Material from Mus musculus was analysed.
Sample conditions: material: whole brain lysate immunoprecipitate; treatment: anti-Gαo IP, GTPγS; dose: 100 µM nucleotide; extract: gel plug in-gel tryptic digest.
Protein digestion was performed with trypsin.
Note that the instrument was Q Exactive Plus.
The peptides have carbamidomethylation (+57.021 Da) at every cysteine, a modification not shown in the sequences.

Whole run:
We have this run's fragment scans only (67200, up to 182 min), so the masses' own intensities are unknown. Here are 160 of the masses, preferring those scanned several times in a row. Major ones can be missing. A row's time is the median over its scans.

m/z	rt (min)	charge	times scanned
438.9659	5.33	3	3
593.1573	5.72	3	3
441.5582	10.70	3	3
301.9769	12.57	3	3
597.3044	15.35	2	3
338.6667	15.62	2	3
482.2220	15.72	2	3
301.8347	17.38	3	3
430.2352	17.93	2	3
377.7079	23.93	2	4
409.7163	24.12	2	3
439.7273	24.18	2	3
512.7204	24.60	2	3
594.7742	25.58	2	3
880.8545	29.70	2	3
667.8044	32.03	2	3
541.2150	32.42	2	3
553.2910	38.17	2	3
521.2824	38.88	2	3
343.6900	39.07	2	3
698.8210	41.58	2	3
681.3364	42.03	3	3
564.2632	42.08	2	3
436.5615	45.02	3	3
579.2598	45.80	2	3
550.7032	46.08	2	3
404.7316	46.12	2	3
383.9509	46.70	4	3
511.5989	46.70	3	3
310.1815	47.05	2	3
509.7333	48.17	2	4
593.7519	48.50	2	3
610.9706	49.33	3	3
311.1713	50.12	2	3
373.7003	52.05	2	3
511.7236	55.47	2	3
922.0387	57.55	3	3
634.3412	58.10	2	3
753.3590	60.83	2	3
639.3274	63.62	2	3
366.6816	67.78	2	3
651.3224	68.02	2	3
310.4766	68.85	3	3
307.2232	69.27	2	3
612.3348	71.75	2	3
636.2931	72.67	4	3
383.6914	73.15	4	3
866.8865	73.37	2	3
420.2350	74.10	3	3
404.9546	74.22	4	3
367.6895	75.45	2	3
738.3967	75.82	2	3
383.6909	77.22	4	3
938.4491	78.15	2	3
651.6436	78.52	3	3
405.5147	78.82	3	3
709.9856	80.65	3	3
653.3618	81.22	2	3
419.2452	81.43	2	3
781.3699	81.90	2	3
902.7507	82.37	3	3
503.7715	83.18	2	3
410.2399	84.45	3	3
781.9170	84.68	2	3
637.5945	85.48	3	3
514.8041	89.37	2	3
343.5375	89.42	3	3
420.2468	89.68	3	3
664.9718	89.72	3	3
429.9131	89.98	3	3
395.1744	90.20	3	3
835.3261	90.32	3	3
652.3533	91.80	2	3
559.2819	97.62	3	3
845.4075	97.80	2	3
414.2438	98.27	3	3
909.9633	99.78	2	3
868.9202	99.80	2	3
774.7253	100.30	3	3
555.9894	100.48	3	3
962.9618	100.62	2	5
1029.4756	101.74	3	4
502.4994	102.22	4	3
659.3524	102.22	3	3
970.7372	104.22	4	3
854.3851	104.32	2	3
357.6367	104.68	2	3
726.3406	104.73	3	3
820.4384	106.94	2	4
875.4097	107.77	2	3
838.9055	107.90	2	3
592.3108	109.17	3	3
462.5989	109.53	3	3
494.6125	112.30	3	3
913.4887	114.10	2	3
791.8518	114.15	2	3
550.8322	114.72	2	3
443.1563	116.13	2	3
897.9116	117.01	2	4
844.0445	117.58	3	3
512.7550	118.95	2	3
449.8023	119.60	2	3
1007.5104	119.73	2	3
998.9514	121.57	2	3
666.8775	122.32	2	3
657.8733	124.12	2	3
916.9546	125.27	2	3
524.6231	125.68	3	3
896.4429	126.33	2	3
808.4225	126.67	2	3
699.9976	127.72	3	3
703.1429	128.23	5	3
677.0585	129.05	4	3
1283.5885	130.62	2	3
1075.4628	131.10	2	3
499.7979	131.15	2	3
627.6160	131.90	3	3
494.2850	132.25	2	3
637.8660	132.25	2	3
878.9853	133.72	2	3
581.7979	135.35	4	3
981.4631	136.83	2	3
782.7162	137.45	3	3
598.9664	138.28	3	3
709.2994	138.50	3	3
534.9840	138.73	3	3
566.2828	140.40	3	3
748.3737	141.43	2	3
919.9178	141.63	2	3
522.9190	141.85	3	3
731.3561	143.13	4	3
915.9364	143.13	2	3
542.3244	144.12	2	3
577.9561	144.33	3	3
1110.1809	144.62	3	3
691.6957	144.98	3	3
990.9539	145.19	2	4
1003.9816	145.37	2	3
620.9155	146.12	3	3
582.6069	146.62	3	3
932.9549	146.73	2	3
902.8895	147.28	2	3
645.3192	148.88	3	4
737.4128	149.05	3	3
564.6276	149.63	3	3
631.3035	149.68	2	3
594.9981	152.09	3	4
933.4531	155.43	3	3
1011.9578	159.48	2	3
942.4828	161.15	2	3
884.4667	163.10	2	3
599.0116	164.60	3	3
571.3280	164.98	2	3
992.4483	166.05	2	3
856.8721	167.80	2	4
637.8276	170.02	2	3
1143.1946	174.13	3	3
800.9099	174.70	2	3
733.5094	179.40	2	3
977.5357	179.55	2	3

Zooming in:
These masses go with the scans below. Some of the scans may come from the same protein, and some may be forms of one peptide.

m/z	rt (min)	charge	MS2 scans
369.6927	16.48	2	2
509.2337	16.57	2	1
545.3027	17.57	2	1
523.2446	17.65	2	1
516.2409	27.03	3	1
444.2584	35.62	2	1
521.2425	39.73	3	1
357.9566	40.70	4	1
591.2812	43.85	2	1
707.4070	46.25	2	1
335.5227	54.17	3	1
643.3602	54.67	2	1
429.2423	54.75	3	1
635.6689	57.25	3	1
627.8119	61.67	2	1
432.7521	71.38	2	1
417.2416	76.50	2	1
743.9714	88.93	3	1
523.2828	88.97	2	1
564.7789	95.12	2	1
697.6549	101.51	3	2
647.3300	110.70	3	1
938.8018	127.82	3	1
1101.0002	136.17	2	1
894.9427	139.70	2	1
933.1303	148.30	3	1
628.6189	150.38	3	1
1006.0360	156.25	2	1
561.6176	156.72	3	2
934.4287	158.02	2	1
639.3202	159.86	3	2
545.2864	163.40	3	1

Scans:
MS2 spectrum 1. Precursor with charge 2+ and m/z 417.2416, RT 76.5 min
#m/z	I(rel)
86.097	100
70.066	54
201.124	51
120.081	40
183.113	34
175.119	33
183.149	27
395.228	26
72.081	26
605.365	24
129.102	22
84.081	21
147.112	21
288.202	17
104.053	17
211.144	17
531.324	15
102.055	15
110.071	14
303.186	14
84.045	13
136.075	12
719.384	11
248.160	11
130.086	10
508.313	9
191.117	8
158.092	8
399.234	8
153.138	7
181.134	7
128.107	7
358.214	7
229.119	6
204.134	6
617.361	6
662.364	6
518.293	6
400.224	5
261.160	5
Fragment matches:
70.066 → Imm-P
72.081 → Imm-V
84.045 → Imm-E-H2O
84.081 → Imm-K-NH3
86.097 → Imm-L/I
102.055 → a1
120.081 → Imm-F
129.102 → y1-H2O
130.086 → y1-NH3
147.112 → y1
183.149 → internal PI-CO
201.124 → a2
211.144 → internal PI
229.119 → b2
248.160 → y2
261.160 → internal IF
303.186 → y5^2
358.214 → internal PIF
395.228 → y3
508.313 → y4
605.365 → y5
Candidates: {"EVPIFTK": "85%", "none of these": "15%"}

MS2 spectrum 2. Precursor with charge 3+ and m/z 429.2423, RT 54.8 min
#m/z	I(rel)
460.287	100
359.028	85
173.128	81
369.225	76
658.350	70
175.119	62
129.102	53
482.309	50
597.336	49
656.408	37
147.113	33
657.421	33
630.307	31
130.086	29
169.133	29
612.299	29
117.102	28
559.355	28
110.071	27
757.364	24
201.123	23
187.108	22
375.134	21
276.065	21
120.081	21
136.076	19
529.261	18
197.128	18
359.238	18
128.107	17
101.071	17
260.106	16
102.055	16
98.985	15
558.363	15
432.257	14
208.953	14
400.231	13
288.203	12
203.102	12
Fragment matches:
102.055 → Imm-E
175.119 → y1
288.203 → y2
359.238 → y3
460.287 → y4
529.261 → b5
559.355 → y5
612.299 → b6-H2O
630.307 → b6
656.408 → y6
Candidates: {"KAEEATPVTALR": "99%"}

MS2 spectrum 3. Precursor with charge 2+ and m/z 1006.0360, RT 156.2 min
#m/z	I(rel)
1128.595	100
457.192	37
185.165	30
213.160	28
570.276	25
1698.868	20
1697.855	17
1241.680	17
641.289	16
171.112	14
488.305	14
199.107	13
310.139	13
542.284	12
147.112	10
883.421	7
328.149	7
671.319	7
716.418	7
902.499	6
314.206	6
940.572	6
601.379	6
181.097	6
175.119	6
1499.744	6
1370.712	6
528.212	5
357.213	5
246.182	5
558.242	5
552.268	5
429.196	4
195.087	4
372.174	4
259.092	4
Fragment matches:
147.112 → y1
171.112 → internal TP-CO
181.097 → internal TP-H2O
185.165 → a2
199.107 → internal TP
213.160 → b2
246.182 → y2
259.092 → internal EE
310.139 → internal PTE-H2O
314.206 → b3
328.149 → internal PTE
357.213 → y3-H2O
372.174 → internal EEL
429.196 → internal TPTE
457.192 → internal PTEE
488.305 → y4
570.276 → internal PTEEL
641.289 → internal PEWDI
716.418 → y6
902.499 → y7
1128.595 → y9
1241.680 → y10
1370.712 → y11
1499.744 → y12
1697.855 → y14
1698.868 → y14 isotope
Candidates: {"LVTPTEELPEWDIIEVK": "99%"}

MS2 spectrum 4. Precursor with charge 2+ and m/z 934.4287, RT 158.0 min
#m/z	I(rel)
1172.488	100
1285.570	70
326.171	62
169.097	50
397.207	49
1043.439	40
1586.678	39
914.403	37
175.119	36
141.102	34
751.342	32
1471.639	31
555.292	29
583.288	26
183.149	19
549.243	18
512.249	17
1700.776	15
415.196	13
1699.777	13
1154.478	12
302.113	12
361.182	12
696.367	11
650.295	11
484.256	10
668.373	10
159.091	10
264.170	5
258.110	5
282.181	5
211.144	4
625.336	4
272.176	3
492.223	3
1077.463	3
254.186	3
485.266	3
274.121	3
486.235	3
Fragment matches:
141.102 → a2
159.091 → Imm-W
169.097 → b2
175.119 → y1
183.149 → internal PI-CO
211.144 → internal PI
254.186 → a3
264.170 → b3-H2O
274.121 → internal DW-CO
282.181 → b3
302.113 → internal DW
326.171 → internal PID
361.182 → y3
397.207 → b4
415.196 → internal IDW
492.223 → y4
512.249 → internal PIDW
549.243 → y5
555.292 → a5
583.288 → b5
625.336 → internal PIDWI
650.295 → y6
668.373 → a6
696.367 → b6
751.342 → y7
914.403 → y8
1043.439 → y9
1154.478 → y10-H2O
1172.488 → y10
1285.570 → y11
1471.639 → y12
1586.678 → y13
1699.777 → y14
1700.776 → y14 isotope
Candidates: {"APIDWIEEYTTGMADR": "99%"}

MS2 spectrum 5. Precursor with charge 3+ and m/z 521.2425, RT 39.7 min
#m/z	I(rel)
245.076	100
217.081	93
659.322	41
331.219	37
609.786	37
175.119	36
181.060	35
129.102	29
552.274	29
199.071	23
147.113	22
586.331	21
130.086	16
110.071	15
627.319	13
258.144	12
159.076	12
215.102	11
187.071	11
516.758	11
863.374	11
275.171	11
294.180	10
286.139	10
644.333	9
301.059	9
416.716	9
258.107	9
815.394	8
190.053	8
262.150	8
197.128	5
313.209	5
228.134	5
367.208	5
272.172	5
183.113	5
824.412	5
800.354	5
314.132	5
Fragment matches:
159.076 → internal DA-CO
175.119 → y1
187.071 → internal DA
215.102 → internal VD
217.081 → a2
245.076 → b2
258.107 → internal DAA
286.139 → internal VDA
313.209 → y2-H2O
314.132 → internal PTD
331.219 → y2
416.716 → y7^2
516.758 → y9^2
552.274 → y10^2
609.786 → y11^2
627.319 → y5-NH3
659.322 → y12^2
815.394 → y7-NH3
Candidates: {"DEVDAAESTPTDRR": "99%"}

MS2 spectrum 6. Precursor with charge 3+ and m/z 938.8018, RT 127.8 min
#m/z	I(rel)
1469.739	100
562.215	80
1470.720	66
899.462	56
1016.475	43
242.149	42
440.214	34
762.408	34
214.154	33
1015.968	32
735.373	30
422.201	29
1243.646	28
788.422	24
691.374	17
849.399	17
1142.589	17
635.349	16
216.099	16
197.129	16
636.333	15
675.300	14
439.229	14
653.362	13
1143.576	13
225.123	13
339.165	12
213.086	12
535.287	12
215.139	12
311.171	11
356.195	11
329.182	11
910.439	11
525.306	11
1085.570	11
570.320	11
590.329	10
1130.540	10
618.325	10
Fragment matches:
197.129 → internal TI-H2O
213.086 → internal PD
214.154 → a2
215.139 → internal TI
216.099 → internal NT
225.123 → b2-NH3
242.149 → b2
311.171 → internal LNT-H2O
329.182 → internal LNT
339.165 → b3-NH3
356.195 → b3
439.229 → b4-H2O
440.214 → b4-NH3
562.215 → internal PDFSD
570.320 → b5
590.329 → y6
653.362 → b6-H2O
691.374 → y7
735.373 → y15^2
762.408 → y8
899.462 → y9
1015.968 → y20^2
1016.475 → y20^2 isotope
1085.570 → y11
1142.589 → y12
1243.646 → y13
1469.739 → y15
Candidates: {"QLNTITLPDFSDPETGSVHATSVAASR": "90%"}

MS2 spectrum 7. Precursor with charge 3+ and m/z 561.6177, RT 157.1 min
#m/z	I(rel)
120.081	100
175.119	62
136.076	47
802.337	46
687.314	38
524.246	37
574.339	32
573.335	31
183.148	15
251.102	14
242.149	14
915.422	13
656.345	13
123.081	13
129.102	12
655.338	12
Fragment matches:
120.081 → Imm-F
136.076 → Imm-Y
175.119 → y1
242.149 → b2
524.246 → y4
655.338 → b6
687.314 → y5
802.337 → y6
915.422 → y7
Candidates: {"LQVGQELIDYFSDR": "99%"}

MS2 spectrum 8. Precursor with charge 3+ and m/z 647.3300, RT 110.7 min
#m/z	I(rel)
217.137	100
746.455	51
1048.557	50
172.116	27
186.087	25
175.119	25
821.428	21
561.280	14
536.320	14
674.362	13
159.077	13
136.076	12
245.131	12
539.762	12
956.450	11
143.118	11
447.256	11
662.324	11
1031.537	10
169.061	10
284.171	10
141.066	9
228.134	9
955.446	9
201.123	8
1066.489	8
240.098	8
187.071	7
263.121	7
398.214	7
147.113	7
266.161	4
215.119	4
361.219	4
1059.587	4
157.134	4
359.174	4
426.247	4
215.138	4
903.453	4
Fragment matches:
169.061 → b2-NH3
175.119 → y1
186.087 → b2
536.320 → y4
746.455 → y6
1059.587 → y9
1066.489 → b11
Candidates: {"ANIGDAHAMGQQPITFLR": "90%"}

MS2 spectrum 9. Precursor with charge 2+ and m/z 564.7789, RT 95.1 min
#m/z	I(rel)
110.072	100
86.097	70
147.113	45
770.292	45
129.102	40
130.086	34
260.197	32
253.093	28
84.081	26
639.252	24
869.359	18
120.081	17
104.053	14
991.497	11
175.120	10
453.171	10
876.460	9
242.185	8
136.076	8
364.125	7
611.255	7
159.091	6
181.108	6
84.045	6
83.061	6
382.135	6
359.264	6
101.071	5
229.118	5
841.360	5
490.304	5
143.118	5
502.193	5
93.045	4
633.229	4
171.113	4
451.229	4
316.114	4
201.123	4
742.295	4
Fragment matches:
84.045 → Imm-E-H2O
84.081 → Imm-K-NH3
86.097 → Imm-L/I
104.053 → Imm-M
110.072 → Imm-H
129.102 → y1-H2O
130.086 → y1-NH3
147.113 → y1
159.091 → Imm-W
242.185 → y2-H2O
253.093 → b2
260.197 → y2
316.114 → internal DEA
359.264 → y3
364.125 → b3-H2O
382.135 → b3
453.171 → b4
490.304 → y4
502.193 → internal DEAW
611.255 → a5
639.252 → b5
742.295 → a6
770.292 → b6
841.360 → a7
869.359 → b7
876.460 → y7
991.497 → y8
Candidates: {"HDEAWMVLK": "99%"}

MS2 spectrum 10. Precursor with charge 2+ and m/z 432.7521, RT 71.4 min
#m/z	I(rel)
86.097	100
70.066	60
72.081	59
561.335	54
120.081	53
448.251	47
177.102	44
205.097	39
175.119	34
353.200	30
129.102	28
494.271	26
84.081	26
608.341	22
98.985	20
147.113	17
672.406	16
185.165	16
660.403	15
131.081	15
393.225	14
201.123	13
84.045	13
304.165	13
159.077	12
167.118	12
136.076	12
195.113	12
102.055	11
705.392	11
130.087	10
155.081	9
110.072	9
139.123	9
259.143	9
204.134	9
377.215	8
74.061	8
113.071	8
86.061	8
Fragment matches:
72.081 → Imm-V
74.061 → Imm-T
86.097 → Imm-L/I
120.081 → Imm-F
175.119 → y1
177.102 → a2
205.097 → b2
259.143 → y2-NH3
304.165 → b3
377.215 → y3
448.251 → y4
561.335 → y5
660.403 → y6
Candidates: {"GFVIATTR": "99%"}

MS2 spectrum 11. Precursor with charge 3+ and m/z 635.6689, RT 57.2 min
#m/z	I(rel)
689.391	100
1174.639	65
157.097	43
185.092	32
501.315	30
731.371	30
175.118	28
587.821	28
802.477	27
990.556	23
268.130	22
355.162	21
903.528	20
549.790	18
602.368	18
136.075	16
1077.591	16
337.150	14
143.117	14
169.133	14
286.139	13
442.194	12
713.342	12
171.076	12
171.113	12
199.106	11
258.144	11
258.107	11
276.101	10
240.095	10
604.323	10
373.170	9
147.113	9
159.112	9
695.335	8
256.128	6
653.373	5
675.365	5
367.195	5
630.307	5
Fragment matches:
143.117 → internal VA-CO
157.097 → a2
171.113 → internal VA
175.118 → y1
185.092 → b2
199.106 → internal PT
258.144 → a3
268.130 → b3-H2O
286.139 → b3
355.162 → b4-H2O
373.170 → b4
442.194 → b5-H2O
501.315 → y4
587.821 → y11^2
602.368 → y5
630.307 → b7
689.391 → y6
713.342 → b8-H2O
802.477 → y7
903.528 → y8
990.556 → y9
1077.591 → y10
1174.639 → y11
Candidates: {"SPTSSVATPSSTISTPTKR": "99%"}

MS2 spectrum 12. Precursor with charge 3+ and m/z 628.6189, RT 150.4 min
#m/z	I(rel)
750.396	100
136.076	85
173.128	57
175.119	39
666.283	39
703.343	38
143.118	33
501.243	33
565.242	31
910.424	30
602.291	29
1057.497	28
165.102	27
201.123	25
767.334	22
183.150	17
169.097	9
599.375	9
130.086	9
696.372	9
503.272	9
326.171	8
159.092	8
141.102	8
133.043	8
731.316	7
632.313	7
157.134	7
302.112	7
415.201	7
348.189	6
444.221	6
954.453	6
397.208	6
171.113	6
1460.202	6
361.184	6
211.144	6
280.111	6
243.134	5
Relative to scan 4, this peptide measures about 15.99 Da heavier. Shared peaks include that scan's b2, b4, b6, y1 and y3. Moved by the same mass: scan 4's y5 to 565.242, y6 to 666.283, y7 to 767.334.
Fragment matches:
136.076 → Imm-Y
141.102 → a2
159.092 → Imm-W
169.097 → b2
175.119 → y1
326.171 → internal PID
361.184 → y3
397.208 → b4
415.201 → internal IDW
444.221 → y4-CH4SO
501.243 → y5-CH4SO
565.242 → y5
602.291 → y6-CH4SO
666.283 → y6
696.372 → b6
767.334 → y7
954.453 → b8
Candidates: {"APIDWIEEYTTGM(ox)ADR": "99%"}

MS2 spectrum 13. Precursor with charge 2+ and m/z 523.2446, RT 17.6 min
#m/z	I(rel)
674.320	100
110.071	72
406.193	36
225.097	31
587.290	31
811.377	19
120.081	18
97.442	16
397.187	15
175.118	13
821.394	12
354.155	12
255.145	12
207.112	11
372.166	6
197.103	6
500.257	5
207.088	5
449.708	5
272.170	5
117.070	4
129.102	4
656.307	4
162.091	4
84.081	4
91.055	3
Fragment matches:
110.071 → Imm-H
120.081 → Imm-F
175.118 → y1
197.103 → internal SH-CO
207.088 → internal SH-H2O
207.112 → a2
225.097 → internal SH
255.145 → y2-NH3
272.170 → y2
354.155 → b3-H2O
372.166 → b3
397.187 → y7-H2O^2
406.193 → y7^2
449.708 → y8^2
500.257 → y4
587.290 → y5
656.307 → y6-H2O
674.320 → y6
811.377 → y7
Candidates: {"FSHSSNNPR": "99%"}

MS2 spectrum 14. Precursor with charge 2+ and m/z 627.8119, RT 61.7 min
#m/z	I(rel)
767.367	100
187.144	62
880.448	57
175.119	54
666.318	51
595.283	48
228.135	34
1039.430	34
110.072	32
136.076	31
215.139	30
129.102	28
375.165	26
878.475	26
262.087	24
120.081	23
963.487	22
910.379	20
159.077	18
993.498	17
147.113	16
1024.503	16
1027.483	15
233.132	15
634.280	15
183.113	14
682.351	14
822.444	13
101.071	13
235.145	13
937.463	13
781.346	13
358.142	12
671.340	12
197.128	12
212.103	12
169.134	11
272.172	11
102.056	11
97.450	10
Fragment matches:
102.056 → Imm-E
136.076 → Imm-Y
175.119 → y1
187.144 → internal LT-CO
197.128 → internal LT-H2O
215.139 → internal LT
228.135 → b2
262.087 → internal NM(ox)
358.142 → b3-NH3
375.165 → b3
595.283 → y5
666.318 → y6
767.367 → y7
880.448 → y8
963.487 → y9-CH4SO
1027.483 → y9
Candidates: {"INM(ox)LTAGYAER": "99%"}

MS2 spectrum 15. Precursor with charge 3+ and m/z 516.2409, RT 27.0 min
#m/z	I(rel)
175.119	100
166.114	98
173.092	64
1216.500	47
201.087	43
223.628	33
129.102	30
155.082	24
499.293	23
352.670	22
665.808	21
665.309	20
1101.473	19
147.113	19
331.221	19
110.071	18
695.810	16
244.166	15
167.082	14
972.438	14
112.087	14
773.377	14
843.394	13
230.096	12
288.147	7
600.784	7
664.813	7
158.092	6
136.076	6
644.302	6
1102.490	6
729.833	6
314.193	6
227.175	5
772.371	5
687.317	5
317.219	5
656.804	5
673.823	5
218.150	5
Fragment matches:
112.087 → Imm-R-NH3
158.092 → y1-NH3
166.114 → y2^2
173.092 → a2
175.119 → y1
201.087 → b2
223.628 → y3^2
288.147 → y4^2
314.193 → y2-NH3
331.221 → y2
352.670 → y5^2
600.784 → y9-NH3^2
664.813 → y10-H2O^2
665.309 → y10-NH3^2
665.808 → y10-NH3^2 isotope
673.823 → y10^2
729.833 → y11-NH3^2
843.394 → b7
1101.473 → b9
1216.500 → b10
Candidates: {"AEEERVEEEDRR": "99%"}

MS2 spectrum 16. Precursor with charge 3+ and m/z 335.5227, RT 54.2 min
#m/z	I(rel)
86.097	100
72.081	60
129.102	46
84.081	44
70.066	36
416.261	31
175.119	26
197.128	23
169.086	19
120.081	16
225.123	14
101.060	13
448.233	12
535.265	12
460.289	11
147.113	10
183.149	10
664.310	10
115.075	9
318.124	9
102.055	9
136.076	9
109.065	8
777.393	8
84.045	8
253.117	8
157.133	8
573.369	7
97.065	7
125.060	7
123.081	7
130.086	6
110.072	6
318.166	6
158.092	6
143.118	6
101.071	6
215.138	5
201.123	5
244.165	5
Fragment matches:
72.081 → Imm-V
84.045 → Imm-E-H2O
84.081 → Imm-K-NH3
86.097 → Imm-L/I
102.055 → Imm-E
158.092 → y1-NH3
175.119 → y1
318.124 → y2-NH3
448.233 → y3
535.265 → y4
664.310 → y5
777.393 → y6
Candidates: {"VKLESLCR": "90%"}

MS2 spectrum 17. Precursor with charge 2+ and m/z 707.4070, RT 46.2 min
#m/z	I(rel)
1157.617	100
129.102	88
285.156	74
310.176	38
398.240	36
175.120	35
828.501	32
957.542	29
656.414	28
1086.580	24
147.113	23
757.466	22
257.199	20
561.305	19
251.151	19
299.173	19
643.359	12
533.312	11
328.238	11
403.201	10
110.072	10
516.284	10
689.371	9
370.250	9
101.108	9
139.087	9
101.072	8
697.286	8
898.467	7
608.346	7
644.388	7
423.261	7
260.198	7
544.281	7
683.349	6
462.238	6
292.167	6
Fragment matches:
101.108 → a1
175.120 → y1
257.199 → b2
328.238 → b3
643.359 → y12^2
656.414 → y6
757.466 → y7
828.501 → y8
957.542 → y9
1086.580 → y10
1157.617 → y11
Candidates: {"KKAEEATPVTALR": "99%"}

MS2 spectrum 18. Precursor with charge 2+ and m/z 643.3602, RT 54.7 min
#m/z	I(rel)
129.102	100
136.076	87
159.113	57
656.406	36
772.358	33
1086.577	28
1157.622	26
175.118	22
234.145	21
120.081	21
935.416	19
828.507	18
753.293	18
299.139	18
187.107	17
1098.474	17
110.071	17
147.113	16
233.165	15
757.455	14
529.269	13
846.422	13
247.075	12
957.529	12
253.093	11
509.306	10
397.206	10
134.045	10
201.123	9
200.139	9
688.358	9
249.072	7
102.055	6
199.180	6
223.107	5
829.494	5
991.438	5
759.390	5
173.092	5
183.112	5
The same neutral mass as scan 2, in a different charge state and at about the same time. Recurring here: scan 2's b5, y1 and y6.
Fragment matches:
102.055 → Imm-E
175.118 → y1
183.112 → b2-NH3
200.139 → b2
529.269 → b5
656.406 → y6
757.455 → y7
828.507 → y8
957.529 → y9
1086.577 → y10
1157.622 → y11
Candidates: {"KAEEATPVTALR": "99%"}

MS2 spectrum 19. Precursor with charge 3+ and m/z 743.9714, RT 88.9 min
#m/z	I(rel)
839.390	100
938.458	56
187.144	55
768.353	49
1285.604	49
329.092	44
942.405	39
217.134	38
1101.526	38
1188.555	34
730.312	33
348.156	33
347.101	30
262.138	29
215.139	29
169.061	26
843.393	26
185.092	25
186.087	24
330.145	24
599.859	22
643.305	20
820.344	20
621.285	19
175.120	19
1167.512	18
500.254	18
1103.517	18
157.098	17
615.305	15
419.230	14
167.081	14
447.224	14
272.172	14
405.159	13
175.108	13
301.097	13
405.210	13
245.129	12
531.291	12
Fragment matches:
169.061 → b2-H2O
262.138 → y2
329.092 → b3-H2O
347.101 → b3
820.344 → y13^2
942.405 → y15^2
Candidates: {"EGCPFCADDRPCFVQEDK": "60%", "none of these": "40%"}

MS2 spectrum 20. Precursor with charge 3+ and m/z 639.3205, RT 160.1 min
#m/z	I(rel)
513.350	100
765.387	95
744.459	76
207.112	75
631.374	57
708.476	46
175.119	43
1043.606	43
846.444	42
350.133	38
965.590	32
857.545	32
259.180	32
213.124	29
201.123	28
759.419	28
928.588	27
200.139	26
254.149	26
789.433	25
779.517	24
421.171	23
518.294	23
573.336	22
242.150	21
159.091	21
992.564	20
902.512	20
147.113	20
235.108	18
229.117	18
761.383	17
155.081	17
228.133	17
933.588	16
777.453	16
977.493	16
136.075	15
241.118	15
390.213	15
Fragment matches: nothing assigned
Candidates: not identified

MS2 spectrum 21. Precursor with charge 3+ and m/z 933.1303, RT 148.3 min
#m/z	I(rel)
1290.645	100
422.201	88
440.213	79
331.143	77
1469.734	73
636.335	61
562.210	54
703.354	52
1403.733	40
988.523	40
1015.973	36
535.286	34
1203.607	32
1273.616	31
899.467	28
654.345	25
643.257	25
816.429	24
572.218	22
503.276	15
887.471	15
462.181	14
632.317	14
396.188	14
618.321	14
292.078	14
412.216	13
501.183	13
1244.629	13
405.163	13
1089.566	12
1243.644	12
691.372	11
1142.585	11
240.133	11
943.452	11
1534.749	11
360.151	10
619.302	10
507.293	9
Relative to scan 6, the neutral mass is about 17.01 Da lighter. The peaks in common include that scan's y7, y9, y12, y13, y15 and y20^2.
Fragment matches:
412.216 → a4
422.201 → b4-H2O
440.213 → b4
535.286 → b5-H2O
562.210 → internal PDFSD
636.335 → b6-H2O
654.345 → b6
691.372 → y7
899.467 → y9
1015.973 → y20^2
1142.585 → y12
1243.644 → y13
1469.734 → y15
Candidates: {"(pyro)-QLNTITLPDFSDPETGSVHATSVAASR": "90%"}

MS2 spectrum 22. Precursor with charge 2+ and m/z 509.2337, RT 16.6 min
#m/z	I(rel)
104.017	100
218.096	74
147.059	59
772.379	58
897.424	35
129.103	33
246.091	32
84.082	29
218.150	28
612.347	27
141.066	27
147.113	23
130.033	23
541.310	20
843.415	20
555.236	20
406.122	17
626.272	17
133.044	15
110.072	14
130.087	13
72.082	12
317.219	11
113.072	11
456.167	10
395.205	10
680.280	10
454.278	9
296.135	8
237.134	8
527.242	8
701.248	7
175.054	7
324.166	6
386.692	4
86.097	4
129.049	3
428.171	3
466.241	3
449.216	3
Fragment matches: nothing assigned
Candidates: no peptide assigned

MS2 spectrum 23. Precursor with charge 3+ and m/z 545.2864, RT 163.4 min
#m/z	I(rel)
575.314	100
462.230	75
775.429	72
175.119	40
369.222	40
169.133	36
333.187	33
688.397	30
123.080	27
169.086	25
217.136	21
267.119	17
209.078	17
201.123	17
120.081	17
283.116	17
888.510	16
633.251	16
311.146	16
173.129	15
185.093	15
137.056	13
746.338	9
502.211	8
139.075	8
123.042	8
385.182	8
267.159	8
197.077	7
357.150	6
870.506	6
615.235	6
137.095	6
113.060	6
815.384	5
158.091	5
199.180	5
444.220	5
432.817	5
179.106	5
Fragment matches:
158.091 → y1-NH3
173.129 → internal LS-CO
175.119 → y1
201.123 → internal LS
217.136 → a2
333.187 → y3
444.220 → y4-H2O
462.230 → y4
575.314 → y5
633.251 → b6
688.397 → y6
746.338 → b7
775.429 → y7
870.506 → y8-H2O
888.510 → y8
Candidates: {"LMDGSEILSLLESAR": "99%"}

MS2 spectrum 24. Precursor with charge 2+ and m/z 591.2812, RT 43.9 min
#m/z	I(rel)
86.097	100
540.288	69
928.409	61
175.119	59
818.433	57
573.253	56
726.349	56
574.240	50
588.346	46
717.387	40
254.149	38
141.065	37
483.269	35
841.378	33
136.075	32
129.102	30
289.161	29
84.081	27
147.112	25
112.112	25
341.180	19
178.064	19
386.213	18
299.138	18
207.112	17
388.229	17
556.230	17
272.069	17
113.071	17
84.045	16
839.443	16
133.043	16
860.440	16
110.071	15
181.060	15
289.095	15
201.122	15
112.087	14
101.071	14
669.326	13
Fragment matches:
84.045 → b1
86.097 → Imm-L/I
112.087 → Imm-R-NH3
113.071 → a2
141.065 → b2
175.119 → y1
201.122 → internal LS
254.149 → b3
289.161 → y3
341.180 → b4
386.213 → y4
483.269 → y5
540.288 → y6
669.326 → y7
726.349 → y8
841.378 → y9
928.409 → y10
Candidates: {"(+26)-GGLSDGEGPPGGR": "90%"}

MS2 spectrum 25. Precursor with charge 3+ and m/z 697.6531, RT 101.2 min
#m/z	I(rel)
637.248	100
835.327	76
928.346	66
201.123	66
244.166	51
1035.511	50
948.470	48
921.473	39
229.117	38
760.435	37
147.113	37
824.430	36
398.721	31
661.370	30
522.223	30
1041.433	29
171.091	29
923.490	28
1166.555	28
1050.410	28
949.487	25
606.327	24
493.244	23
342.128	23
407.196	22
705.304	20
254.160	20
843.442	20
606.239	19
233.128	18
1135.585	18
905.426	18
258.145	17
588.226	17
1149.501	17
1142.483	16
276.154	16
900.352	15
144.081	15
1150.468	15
Fragment matches: nothing assigned
Candidates: no confident match

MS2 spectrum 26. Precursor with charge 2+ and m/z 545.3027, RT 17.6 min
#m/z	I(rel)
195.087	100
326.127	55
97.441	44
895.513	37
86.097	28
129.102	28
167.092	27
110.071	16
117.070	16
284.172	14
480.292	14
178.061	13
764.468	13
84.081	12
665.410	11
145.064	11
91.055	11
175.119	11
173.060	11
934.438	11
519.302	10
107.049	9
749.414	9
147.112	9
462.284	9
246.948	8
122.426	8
Fragment matches:
84.081 → Imm-K-NH3
110.071 → Imm-H
129.102 → y1-H2O
147.112 → y1
167.092 → a2
195.087 → b2
284.172 → y2
326.127 → b3
462.284 → y4-H2O
480.292 → y4
665.410 → y6
764.468 → y7
895.513 → y8
Candidates: {"GHMVGKPVHK": "99%"}

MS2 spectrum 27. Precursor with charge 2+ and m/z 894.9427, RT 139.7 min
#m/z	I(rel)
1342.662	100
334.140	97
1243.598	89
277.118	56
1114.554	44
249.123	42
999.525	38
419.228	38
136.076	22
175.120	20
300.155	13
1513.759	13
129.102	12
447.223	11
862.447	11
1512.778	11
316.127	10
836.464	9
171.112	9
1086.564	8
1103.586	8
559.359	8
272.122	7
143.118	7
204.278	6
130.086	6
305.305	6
Fragment matches:
136.076 → Imm-Y
143.118 → internal GI-CO
171.112 → internal GI
175.120 → y1
249.123 → a2
277.118 → b2
300.155 → internal EGI
316.127 → b3-H2O
334.140 → b3
419.228 → a4
447.223 → b4
559.359 → y5
836.464 → y7
999.525 → y8
1114.554 → y9
1243.598 → y10
1342.662 → y11
1512.778 → y13
Candidates: {"FEGIVEDYNYGTLLR": "99%"}

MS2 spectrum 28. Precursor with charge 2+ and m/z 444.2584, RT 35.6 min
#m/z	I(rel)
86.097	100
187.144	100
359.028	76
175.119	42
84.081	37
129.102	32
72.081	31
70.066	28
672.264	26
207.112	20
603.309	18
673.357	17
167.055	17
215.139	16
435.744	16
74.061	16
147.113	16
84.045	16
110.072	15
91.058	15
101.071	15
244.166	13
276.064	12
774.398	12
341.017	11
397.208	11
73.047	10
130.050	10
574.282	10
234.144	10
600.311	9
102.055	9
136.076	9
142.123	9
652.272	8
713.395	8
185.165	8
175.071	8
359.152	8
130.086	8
Fragment matches:
84.045 → Imm-E-H2O
86.097 → Imm-L/I
102.055 → Imm-E
175.119 → y1
435.744 → precursor-NH3^2
600.311 → b5
713.395 → b6
Candidates: {"RENSLLR": "80%", "none of these": "20%"}

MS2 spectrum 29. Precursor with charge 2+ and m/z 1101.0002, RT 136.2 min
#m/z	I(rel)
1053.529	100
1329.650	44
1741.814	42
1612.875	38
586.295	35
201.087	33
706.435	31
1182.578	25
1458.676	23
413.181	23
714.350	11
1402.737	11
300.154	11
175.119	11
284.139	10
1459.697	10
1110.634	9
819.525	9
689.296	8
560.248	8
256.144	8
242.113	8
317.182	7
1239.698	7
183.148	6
Fragment matches:
175.119 → y1
201.087 → b2
256.144 → internal PW-CO
284.139 → internal PW
300.154 → b3
413.181 → internal PWE
560.248 → internal PWEF
586.295 → y5
689.296 → internal PWEFE
714.350 → y6
1053.529 → y9
1182.578 → y10
1329.650 → y11
1458.676 → y12
1741.814 → y14
Candidates: {"AEVCPWEFEPLEQPNAER": "99%"}

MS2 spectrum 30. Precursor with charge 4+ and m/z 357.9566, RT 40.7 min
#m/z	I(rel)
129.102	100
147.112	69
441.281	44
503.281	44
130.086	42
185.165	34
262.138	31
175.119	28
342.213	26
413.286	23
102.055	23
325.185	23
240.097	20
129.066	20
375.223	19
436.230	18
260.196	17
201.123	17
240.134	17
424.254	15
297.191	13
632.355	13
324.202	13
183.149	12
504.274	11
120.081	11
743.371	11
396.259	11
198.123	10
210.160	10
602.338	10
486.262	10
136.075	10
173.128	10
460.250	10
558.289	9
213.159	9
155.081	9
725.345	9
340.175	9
Fragment matches:
102.055 → Imm-E
129.102 → y1-H2O
130.086 → y1-NH3
147.112 → y1
210.160 → b2-H2O
262.138 → y2
324.202 → b3-H2O
325.185 → b3-NH3
342.213 → b3
375.223 → y3
413.286 → a4
424.254 → b4-NH3
436.230 → y7-H2O^2
441.281 → b4
632.355 → y5
Candidates: {"KVNVVEQEKIDK": "99%"}

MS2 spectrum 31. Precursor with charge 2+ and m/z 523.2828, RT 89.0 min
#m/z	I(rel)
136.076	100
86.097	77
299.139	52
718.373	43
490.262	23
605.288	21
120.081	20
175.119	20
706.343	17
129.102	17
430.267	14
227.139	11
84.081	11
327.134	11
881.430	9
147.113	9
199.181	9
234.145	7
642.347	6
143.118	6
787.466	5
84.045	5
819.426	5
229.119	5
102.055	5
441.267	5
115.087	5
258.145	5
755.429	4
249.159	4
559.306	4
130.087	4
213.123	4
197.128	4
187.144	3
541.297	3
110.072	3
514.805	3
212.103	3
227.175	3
Fragment matches:
84.045 → Imm-E-H2O
84.081 → Imm-K-NH3
86.097 → Imm-L/I
102.055 → Imm-E
129.102 → y1-H2O
130.087 → y1-NH3
147.113 → y1
227.139 → b2
234.145 → y2
430.267 → y4
541.297 → y5-H2O
559.306 → y5
642.347 → y6-CH4SO
706.343 → y6
755.429 → y7-CH4SO
819.426 → y7
Candidates: {"(ac)-ALIM(ox)EPVSK": "99%"}

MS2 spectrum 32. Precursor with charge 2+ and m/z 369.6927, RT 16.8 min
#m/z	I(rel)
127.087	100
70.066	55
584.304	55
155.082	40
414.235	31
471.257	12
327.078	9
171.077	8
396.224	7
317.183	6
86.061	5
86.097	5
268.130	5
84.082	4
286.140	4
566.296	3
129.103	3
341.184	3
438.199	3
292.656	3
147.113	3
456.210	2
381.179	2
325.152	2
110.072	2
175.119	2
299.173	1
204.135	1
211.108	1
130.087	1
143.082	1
Fragment matches: nothing assigned
Candidates: unassigned

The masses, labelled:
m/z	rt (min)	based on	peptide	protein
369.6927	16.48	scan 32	unlabelled	-
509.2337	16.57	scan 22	unlabelled	-
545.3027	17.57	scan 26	GHMVGKPVHK	Cnksr2
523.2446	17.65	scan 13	FSHSSNNPR	Gpr158
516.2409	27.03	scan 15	AEEERVEEEDRR	Epb41l3
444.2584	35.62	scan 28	RENSLLR (uncertain)	Cnksr2, if the peptide is right
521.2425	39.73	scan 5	DEVDAAESTPTDRR	Epb41l3
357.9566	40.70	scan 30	KVNVVEQEKIDK	Eno1
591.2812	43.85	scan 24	(+26)-GGLSDGEGPPGGR	Sv2a
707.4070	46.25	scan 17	KKAEEATPVTALR	Epb41l3
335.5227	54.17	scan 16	VKLESLCR	Ttc7b
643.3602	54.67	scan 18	KAEEATPVTALR	Epb41l3
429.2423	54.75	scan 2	KAEEATPVTALR	Epb41l3
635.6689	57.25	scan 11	SPTSSVATPSSTISTPTKR	Cnksr2
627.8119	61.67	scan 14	INM(ox)LTAGYAER	Cnksr2
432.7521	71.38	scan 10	GFVIATTR	Vps18
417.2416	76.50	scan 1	EVPIFTK	Vps18
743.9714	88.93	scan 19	EGCPFCADDRPCFVQEDK (uncertain)	Gpr158, if the peptide is right
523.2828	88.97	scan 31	(ac)-ALIM(ox)EPVSK	Cnksr2
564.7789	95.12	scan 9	HDEAWMVLK	Sv2a
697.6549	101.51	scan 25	unlabelled	-
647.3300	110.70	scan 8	ANIGDAHAMGQQPITFLR	Gpt2
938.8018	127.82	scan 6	QLNTITLPDFSDPETGSVHATSVAASR	Ttc7b
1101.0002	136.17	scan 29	AEVCPWEFEPLEQPNAER	Gpr158
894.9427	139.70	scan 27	FEGIVEDYNYGTLLR	Pbdc1
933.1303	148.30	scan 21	(pyro)-QLNTITLPDFSDPETGSVHATSVAASR	Ttc7b
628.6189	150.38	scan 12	APIDWIEEYTTGM(ox)ADR	Alg2
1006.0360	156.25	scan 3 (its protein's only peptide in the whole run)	LVTPTEELPEWDIIEVK	Wdr41 (rests on one peptide)
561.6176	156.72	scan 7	LQVGQELIDYFSDR	Clasp1
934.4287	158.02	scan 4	APIDWIEEYTTGMADR	Alg2
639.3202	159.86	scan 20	unlabelled	-
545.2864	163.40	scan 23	LMDGSEILSLLESAR	Epb41l3

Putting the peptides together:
- Scans 1 and 10: 2 peptides of Vacuolar protein sorting-associated protein 18 homolog (Vps18, Q8R307). These scans cover residues 40-46 and 218-225 of its 973 residues.
- Scans 2, 5, 15, 17, 18 and 23: 5 peptides of Band 4.1-like protein 3 (Epb41l3, Q9WV92). These scans cover residues 500-524, 631-645 and 717-730 of its 929 residues.
- Scans 6, 16 and 21: 2 peptides of Tetratricopeptide repeat protein 7B (Ttc7b, E9Q6P5). These scans cover residues 590-597 and 641-667 of its 843 residues.
- Scans 9 and 24: 2 peptides of Synaptic vesicle glycoprotein 2A (Sv2a, Q9JIS5). These scans cover residues 124-136 and 367-375 of its 742 residues.
- Scans 11, 14, 26 and 31: 4 peptides of Connector enhancer of kinase suppressor of ras 2 (Cnksr2, Q80YA9). These scans cover residues 2-10, 325-343, 377-386 and 664-674 of its 1032 residues. Scan 28 may belong here too.
- Scans 13 and 29: 2 peptides of Metabotropic glycine receptor (Gpr158, Q8C419). These scans cover residues 667-675 and 1163-1180 of its 1200 residues. Scan 19 may belong here too.